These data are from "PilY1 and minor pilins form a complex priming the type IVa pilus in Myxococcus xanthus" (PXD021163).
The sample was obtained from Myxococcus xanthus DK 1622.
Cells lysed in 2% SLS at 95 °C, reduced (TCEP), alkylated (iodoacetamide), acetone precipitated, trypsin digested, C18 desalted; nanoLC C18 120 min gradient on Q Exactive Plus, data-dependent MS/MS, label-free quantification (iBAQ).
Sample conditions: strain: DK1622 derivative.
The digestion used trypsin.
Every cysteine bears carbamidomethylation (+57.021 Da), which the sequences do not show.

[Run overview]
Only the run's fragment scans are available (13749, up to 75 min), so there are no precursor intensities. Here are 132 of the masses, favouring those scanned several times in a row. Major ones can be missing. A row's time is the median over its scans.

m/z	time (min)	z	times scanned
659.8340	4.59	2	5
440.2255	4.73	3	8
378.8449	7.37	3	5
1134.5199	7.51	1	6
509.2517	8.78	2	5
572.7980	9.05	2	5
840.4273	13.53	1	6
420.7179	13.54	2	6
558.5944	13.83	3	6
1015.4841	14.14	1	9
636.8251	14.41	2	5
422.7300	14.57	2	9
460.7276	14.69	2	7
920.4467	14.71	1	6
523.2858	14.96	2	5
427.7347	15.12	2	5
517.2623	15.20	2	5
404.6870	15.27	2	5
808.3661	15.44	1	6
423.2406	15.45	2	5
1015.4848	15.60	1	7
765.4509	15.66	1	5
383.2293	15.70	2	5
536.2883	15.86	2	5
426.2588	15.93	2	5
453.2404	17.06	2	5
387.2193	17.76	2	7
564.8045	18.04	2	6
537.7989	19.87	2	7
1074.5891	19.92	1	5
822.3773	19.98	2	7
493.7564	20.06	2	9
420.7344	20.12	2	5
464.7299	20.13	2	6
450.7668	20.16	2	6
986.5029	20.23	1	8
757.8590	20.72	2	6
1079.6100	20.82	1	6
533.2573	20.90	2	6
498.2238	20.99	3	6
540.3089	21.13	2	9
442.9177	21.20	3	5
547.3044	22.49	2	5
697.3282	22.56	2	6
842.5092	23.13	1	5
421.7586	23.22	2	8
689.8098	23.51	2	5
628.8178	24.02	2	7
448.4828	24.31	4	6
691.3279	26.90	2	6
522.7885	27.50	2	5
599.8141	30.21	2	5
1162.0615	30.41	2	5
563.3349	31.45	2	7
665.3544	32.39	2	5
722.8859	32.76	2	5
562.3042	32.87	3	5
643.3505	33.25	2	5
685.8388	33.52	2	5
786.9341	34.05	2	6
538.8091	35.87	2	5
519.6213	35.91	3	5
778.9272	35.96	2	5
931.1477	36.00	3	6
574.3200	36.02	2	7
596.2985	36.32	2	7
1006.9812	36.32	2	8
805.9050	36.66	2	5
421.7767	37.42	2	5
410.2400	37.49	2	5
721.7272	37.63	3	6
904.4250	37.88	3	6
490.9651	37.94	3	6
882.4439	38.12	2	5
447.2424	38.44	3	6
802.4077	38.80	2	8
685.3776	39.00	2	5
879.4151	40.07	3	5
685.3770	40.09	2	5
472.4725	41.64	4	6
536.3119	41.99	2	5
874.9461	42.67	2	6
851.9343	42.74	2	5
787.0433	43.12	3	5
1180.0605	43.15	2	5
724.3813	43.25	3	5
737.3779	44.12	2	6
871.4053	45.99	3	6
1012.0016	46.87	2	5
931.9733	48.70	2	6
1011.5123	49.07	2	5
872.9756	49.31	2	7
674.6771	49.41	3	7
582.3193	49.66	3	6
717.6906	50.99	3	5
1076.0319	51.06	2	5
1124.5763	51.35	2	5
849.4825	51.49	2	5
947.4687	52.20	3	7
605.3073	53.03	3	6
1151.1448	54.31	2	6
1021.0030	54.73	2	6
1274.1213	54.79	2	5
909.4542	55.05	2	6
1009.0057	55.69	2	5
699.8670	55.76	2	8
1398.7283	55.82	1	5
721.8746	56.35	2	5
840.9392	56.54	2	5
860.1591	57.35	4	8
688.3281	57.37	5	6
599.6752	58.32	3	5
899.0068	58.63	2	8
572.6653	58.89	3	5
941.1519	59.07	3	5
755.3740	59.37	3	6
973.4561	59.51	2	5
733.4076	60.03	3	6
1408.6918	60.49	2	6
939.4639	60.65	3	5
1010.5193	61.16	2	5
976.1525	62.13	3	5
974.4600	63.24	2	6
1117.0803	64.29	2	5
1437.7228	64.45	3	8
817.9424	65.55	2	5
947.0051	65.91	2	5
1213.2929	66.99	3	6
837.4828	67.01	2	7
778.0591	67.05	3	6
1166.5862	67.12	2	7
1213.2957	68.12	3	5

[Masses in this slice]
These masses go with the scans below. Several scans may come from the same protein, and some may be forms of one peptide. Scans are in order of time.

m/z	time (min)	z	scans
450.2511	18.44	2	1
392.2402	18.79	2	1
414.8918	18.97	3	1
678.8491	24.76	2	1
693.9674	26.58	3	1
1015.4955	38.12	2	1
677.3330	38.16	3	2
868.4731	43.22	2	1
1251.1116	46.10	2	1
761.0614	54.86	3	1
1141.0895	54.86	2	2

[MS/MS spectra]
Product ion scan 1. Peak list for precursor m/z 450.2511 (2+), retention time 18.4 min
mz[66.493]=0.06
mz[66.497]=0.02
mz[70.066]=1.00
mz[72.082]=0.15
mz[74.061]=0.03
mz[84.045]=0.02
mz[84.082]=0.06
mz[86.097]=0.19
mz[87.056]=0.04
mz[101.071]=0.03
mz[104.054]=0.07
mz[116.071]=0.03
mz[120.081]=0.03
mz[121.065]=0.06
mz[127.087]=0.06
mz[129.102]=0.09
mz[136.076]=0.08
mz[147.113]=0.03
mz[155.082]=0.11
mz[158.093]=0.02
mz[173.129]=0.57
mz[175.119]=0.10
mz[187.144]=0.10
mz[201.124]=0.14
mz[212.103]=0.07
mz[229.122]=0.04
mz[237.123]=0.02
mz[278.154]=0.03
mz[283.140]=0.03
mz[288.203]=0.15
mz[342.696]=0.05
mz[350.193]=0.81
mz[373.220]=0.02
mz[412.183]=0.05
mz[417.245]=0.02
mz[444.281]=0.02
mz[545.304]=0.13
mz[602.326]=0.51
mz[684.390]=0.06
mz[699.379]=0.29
Call: SLPGGAEIR
P(correct): 99%
Other contenders: -
From: Imelysin-like domain-containing protein (MXAN_5025, Q1D2E3)
Fragment ions:
mz,ion
70.066,immonium P
84.045,immonium E-H2O
86.097,immonium L/I
127.087,PG-CO internal
155.082,PG internal
158.093,y1-NH3
173.129,a2
175.119,y1
201.124,b2
212.103,PGG internal
283.140,PGGA internal
288.203,y2
350.193,y7 2+
412.183,PGGAE internal
417.245,y3
545.304,y5
602.326,y6
699.379,y7

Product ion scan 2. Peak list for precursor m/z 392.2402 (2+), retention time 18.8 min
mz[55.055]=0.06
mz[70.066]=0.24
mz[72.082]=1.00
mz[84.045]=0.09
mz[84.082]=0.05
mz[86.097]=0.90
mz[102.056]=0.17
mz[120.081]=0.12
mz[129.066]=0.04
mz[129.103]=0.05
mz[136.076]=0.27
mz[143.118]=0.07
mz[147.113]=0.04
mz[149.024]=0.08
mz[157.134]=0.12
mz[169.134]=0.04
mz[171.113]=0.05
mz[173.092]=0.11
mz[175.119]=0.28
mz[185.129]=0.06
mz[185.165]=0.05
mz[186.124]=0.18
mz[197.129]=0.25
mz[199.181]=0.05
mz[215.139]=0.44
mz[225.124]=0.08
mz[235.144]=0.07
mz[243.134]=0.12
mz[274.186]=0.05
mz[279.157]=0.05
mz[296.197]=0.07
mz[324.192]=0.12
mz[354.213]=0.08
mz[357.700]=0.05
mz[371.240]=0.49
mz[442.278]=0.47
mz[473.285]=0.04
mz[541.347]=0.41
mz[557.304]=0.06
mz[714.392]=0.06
Call: ELVAPVR
P(correct): 99%
Other contenders: -
From: Cytochrome c-type biogenesis protein CcmF (ccmF, Q1D7C1)
Fragment ions:
mz,ion
70.066,immonium P
72.082,immonium V
84.045,immonium E-H2O
86.097,immonium L/I
102.056,a1
143.118,VA-CO internal
169.134,PV-CO internal
171.113,VA internal
175.119,y1
197.129,PV internal
215.139,a2
225.124,b2-H2O
243.134,b2
274.186,y2
324.192,b3-H2O
354.213,y3-NH3
371.240,y3
442.278,y4
541.347,y5

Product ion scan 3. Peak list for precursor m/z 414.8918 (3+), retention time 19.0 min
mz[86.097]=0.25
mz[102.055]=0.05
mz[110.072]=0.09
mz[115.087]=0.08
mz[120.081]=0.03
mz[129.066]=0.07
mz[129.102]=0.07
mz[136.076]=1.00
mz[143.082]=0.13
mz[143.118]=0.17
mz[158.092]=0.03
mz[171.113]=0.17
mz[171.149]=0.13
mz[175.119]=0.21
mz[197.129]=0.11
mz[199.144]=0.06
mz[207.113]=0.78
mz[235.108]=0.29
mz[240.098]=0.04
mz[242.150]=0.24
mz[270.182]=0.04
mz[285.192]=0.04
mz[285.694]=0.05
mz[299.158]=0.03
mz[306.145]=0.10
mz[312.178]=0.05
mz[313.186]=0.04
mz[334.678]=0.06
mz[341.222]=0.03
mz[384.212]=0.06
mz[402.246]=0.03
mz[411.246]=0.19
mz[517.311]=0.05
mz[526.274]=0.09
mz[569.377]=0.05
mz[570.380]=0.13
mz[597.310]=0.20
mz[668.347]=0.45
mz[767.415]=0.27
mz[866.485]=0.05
Call: AYAAVVAADVHR
P(correct): 99%
Other contenders: -
From: Imelysin-like domain-containing protein (MXAN_5025, Q1D2E3)
Fragment ions:
mz,ion
110.072,immonium H
115.087,AA-CO internal
136.076,immonium Y
143.082,AA internal
143.118,AV-CO internal
158.092,y1-NH3
171.113,AV internal
171.149,VV-CO internal
175.119,y1
199.144,VV internal
207.113,a2
235.108,b2
242.150,AAV internal
270.182,AVV internal
299.158,y5 2+
306.145,b3
312.178,y2
334.678,y6 2+
384.212,y7 2+
411.246,y3
526.274,y4
597.310,y5
668.347,y6
767.415,y7
866.485,y8

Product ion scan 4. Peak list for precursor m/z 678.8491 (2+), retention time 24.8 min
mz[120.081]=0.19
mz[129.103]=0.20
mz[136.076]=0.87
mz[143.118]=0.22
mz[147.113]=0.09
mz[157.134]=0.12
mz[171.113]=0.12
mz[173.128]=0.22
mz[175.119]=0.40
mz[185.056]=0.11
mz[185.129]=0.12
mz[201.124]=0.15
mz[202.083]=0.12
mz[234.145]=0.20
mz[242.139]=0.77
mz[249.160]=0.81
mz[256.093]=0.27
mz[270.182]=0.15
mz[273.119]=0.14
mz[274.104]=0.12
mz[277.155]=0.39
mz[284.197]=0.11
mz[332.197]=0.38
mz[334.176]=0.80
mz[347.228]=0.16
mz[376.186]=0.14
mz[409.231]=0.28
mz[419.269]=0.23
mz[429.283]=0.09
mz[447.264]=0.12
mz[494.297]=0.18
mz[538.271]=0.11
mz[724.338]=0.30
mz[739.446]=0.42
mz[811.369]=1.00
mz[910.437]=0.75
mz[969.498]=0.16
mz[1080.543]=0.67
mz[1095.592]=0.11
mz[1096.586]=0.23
Call: YLGLVSGEEPHR
P(correct): 99%
Other contenders: -
From: Cytochrome c-type biogenesis protein CcmF (ccmF, Q1D7C1)
Fragment ions:
mz,ion
136.076,immonium Y
143.118,LG-CO internal
171.113,LG internal
175.119,y1
249.160,a2
256.093,SGE-H2O internal
270.182,GLV internal
274.104,SGE internal
277.155,b2
284.197,LGL internal
334.176,b3
409.231,y3
447.264,b4
538.271,y4
724.338,y6
811.369,y7
910.437,y8
1080.543,y10

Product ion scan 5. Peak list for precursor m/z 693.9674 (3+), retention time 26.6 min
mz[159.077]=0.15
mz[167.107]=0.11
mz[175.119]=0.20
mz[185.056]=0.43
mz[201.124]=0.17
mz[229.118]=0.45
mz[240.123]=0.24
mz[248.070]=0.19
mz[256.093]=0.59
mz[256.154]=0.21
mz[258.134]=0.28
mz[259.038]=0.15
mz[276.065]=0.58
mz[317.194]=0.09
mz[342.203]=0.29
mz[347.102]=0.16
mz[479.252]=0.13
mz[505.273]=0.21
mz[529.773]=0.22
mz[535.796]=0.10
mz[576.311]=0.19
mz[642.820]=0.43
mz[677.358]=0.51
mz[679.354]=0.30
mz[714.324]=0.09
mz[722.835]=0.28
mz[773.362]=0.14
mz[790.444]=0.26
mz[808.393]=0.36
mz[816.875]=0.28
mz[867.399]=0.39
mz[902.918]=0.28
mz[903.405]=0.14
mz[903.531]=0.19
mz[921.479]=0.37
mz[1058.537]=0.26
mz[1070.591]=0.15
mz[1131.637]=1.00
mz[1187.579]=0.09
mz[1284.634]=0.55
Call: DCATSTCPEHLESQFAAR
P(correct): 99%
Other contenders: -
From: Imelysin-like domain-containing protein (MXAN_5025, Q1D2E3)
Fragment ions:
mz,ion
175.119,y1
248.070,a2
276.065,b2
317.194,y3
347.102,b3
529.773,y9 2+
642.820,y11 2+
679.354,y6
714.324,y12-NH3 2+
722.835,y12 2+
773.362,y13 2+
808.393,y7
816.875,y14 2+
867.399,y15 2+
902.918,y16 2+
921.479,y8
1058.537,y9
1187.579,y10
1284.634,y11

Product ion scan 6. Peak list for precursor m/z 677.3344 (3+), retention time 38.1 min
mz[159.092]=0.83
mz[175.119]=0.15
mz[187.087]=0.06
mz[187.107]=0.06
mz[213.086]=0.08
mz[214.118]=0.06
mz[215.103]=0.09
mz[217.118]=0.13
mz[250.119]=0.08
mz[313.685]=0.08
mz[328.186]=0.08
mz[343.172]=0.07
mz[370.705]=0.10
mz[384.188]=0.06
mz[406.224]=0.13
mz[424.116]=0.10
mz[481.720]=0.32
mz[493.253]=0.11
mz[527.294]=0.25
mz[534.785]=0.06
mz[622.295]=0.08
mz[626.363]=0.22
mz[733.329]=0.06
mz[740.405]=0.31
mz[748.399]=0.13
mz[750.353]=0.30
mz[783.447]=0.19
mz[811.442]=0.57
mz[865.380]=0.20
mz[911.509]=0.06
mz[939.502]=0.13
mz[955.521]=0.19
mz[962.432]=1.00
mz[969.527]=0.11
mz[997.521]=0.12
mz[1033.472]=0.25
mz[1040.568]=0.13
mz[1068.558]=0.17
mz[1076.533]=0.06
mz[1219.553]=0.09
Call: RADALVNAWAPDQENFGR
P(correct): 99%
Other contenders: -
From: Imelysin-like domain-containing protein (MXAN_5025, Q1D2E3)
Fragment ions:
mz,ion
159.092,immonium W
175.119,y1
213.086,PD internal
214.118,VN internal
313.685,b6 2+
343.172,b3
370.705,b7 2+
406.224,b8 2+
481.720,y8 2+
493.253,y4
527.294,b5
534.785,b10 2+
622.295,y5
626.363,b6
733.329,y6-NH3
740.405,b7
750.353,y6
783.447,a8
811.442,b8
865.380,y7
962.432,y8
969.527,a9
997.521,b9
1033.472,y9
1040.568,a10
1068.558,b10
1219.553,y10

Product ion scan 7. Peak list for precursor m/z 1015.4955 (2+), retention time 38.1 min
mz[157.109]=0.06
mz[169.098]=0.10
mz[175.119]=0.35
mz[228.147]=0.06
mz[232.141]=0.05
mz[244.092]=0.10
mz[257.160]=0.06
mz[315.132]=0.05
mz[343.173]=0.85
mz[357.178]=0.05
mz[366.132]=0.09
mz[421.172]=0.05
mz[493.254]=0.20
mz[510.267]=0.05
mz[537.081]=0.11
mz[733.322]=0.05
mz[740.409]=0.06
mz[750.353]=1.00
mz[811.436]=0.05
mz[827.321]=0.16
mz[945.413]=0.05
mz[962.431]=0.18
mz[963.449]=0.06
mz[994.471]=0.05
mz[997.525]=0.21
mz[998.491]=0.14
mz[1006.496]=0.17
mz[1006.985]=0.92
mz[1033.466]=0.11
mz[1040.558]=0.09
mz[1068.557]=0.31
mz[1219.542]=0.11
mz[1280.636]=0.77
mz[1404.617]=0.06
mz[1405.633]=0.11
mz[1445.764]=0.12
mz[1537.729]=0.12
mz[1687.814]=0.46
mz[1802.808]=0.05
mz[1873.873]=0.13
The same neutral mass as scan 6, at another charge and at about the same time. Shared peaks include scan 6's b9, b10, y1, y4, y6, y8, y9 and y10.
Call: RADALVNAWAPDQENFGR
P(correct): 99%
Other contenders: -
From: Imelysin-like domain-containing protein (MXAN_5025, Q1D2E3)
Fragment ions:
mz,ion
157.109,y1-H2O
169.098,AP internal
175.119,y1
228.147,b2
232.141,y2
244.092,DQ internal
343.173,b3
493.254,y4
510.267,b5-NH3
733.322,y6-NH3
740.409,b7
750.353,y6
811.436,b8
945.413,y8-NH3
962.431,y8
997.525,b9
1006.496,parent-H2O 2+
1006.985,parent-NH3 2+
1033.466,y9
1040.558,a10
1068.557,b10
1219.542,y10
1280.636,b12
1404.617,y12
1537.729,b14
1687.814,y15
1873.873,y17

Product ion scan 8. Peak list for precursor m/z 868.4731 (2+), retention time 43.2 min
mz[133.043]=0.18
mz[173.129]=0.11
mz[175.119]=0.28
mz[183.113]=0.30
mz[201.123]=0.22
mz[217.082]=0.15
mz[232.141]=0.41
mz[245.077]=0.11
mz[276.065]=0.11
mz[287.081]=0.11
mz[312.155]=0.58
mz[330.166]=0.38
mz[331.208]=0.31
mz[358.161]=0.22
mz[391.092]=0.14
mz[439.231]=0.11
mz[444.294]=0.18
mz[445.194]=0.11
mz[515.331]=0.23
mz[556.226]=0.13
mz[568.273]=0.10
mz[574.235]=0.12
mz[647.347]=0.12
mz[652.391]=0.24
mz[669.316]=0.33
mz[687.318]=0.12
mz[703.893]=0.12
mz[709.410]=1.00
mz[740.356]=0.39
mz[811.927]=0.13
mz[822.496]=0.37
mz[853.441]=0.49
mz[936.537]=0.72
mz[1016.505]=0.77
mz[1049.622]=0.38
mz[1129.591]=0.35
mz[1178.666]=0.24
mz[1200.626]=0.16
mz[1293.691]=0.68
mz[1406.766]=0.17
Call: ISEIDELNIGHAIVGR
P(correct): 99%
Other contenders: -
From: Pyridoxine 5'-phosphate synthase (pdxJ, Q1D499)
Fragment ions:
mz,ion
173.129,a2
175.119,y1
183.113,b2-H2O
201.123,b2
217.082,SE internal
232.141,y2
245.077,DE internal
312.155,b3-H2O
330.166,b3
331.208,y3
358.161,EID internal
444.294,y4
445.194,SEID internal
515.331,y5
647.347,y12 2+
652.391,y6
669.316,b6-H2O
687.318,b6
703.893,y13 2+
709.410,y7
811.927,y15 2+
822.496,y8
936.537,y9
1049.622,y10
1178.666,y11
1293.691,y12
1406.766,y13

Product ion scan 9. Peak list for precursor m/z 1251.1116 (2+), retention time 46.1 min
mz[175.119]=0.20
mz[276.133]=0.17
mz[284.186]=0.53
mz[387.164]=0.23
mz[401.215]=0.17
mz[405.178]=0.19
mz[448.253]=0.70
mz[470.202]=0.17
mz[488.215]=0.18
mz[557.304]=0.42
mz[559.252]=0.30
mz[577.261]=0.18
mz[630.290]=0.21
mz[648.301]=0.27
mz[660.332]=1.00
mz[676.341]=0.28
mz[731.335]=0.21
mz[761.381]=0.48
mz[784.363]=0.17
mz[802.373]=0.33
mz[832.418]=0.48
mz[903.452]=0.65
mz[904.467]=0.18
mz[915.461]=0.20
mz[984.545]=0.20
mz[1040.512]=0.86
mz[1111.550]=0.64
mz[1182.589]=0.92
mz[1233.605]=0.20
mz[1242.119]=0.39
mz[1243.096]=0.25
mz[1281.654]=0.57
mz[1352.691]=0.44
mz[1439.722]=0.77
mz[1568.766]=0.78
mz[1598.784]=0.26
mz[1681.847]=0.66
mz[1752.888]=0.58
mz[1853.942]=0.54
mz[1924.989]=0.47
Call: EFQTAATALESAVAAHAATPDATTR
P(correct): 99%
Other contenders: -
From: Imelysin-like domain-containing protein (MXAN_5025, Q1D2E3)
Fragment ions:
mz,ion
175.119,y1
276.133,FQ internal
387.164,b3-H2O
405.178,b3
448.253,y4
488.215,b4-H2O
559.252,b5-H2O
577.261,b5
630.290,b6-H2O
648.301,b6
660.332,y6
731.335,b7-H2O
761.381,y7
802.373,b8-H2O
832.418,y8
903.452,y9
915.461,b9-H2O
1040.512,y10
1111.550,y11
1182.589,y12
1242.119,parent-H2O 2+
1281.654,y13
1352.691,y14
1439.722,y15
1568.766,y16
1598.784,b16
1681.847,y17
1752.888,y18
1853.942,y19
1924.989,y20

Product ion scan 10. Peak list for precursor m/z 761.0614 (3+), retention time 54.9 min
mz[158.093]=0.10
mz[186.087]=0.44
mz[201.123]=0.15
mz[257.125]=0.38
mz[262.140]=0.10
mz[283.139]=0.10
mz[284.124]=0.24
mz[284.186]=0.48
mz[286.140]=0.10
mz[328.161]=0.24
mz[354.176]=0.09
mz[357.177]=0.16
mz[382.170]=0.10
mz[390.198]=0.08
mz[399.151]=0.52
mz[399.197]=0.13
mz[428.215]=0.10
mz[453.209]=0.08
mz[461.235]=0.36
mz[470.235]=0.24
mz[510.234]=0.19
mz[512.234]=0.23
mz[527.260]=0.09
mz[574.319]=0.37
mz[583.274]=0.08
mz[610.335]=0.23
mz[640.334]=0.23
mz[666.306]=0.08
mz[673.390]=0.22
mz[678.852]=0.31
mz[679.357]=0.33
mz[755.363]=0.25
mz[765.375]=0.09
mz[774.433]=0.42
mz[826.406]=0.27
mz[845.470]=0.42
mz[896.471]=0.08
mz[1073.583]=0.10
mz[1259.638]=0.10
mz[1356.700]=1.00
Call: NAAAAAGIDAVPGEDLATVLAQDK
P(correct): 99%
Other contenders: -
From: Imelysin-like domain-containing protein (MXAN_5025, Q1D2E3)
Fragment ions:
mz,ion
158.093,a2
186.087,b2
201.123,TV internal
257.125,b3
262.140,y2
284.124,PGE internal
286.140,GID internal
328.161,b4
357.177,AGID internal
382.170,b5-NH3
390.198,y3
399.151,PGED internal
399.197,b5
428.215,LAQD internal
453.209,b6-NH3
461.235,y4
470.235,b6
510.234,b7-NH3
512.234,PGEDL internal
527.260,b7
574.319,y5
583.274,PGEDLA internal
640.334,b8
673.390,y6
678.852,y13 2+
679.357,y13 2+ isotope
755.363,b9
774.433,y7
826.406,b10
845.470,y8
1073.583,y10
1259.638,y12
1356.700,y13

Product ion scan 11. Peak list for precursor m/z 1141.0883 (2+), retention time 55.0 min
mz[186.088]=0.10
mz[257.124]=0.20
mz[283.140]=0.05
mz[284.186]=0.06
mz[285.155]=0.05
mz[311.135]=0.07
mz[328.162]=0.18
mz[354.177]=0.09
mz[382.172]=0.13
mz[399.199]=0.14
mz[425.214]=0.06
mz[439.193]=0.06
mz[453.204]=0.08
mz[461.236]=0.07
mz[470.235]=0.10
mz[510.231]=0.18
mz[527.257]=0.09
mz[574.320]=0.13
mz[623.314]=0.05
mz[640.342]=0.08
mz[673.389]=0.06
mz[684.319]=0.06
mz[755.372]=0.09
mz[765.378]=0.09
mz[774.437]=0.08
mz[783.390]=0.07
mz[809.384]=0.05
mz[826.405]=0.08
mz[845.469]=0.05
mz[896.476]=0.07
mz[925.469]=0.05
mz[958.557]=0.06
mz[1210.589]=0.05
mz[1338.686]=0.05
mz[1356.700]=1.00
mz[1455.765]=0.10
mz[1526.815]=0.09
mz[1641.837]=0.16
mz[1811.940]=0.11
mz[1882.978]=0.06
The same neutral mass as scan 10, at another charge and at about the same time. Shared peaks include that scan's b9, b10, y4, y5, y6, y7, y8 and y13.
Call: NAAAAAGIDAVPGEDLATVLAQDK
P(correct): 99%
Other contenders: -
From: Imelysin-like domain-containing protein (MXAN_5025, Q1D2E3)
Fragment ions:
mz,ion
186.088,b2
257.124,b3
285.155,AAAA internal
311.135,b4-NH3
328.162,b4
382.172,b5-NH3
399.199,b5
461.236,y4
470.235,b6
510.231,b7-NH3
527.257,b7
574.320,y5
623.314,b8-NH3
640.342,b8
673.389,y6
755.372,b9
774.437,y7
809.384,b10-NH3
826.405,b10
845.469,y8
925.469,b11
958.557,y9
1338.686,y13-H2O
1356.700,y13
1455.765,y14
1526.815,y15
1641.837,y16
1811.940,y18
1882.978,y19

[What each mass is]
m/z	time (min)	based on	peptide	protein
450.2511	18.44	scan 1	SLPGGAEIR	Imelysin-like domain-containing protein (Q1D2E3)
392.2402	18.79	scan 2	ELVAPVR	ccmF
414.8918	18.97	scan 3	AYAAVVAADVHR	Imelysin-like domain-containing protein (Q1D2E3)
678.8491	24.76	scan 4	YLGLVSGEEPHR	ccmF
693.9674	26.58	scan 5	DCATSTCPEHLESQFAAR	Imelysin-like domain-containing protein (Q1D2E3)
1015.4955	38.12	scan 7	RADALVNAWAPDQENFGR	Imelysin-like domain-containing protein (Q1D2E3)
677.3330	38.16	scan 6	RADALVNAWAPDQENFGR	Imelysin-like domain-containing protein (Q1D2E3)
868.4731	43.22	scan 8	ISEIDELNIGHAIVGR	pdxJ
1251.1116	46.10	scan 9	EFQTAATALESAVAAHAATPDATTR	Imelysin-like domain-containing protein (Q1D2E3)
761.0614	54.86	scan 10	NAAAAAGIDAVPGEDLATVLAQDK	Imelysin-like domain-containing protein (Q1D2E3)
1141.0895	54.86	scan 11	NAAAAAGIDAVPGEDLATVLAQDK	Imelysin-like domain-containing protein (Q1D2E3)

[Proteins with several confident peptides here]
- Scans 1, 3, 5, 6, 7, 9, 10 and 11: 6 peptides of Imelysin-like domain-containing protein (MXAN_5025, Q1D2E3). These scans cover residues 96-120, 149-157, 237-266, 312-329 and 377-400 of its 438 residues.
- Scans 2 and 4: 2 peptides of Cytochrome c-type biogenesis protein CcmF (ccmF, Q1D7C1). These scans cover residues 467-473 and 543-554 of its 673 residues.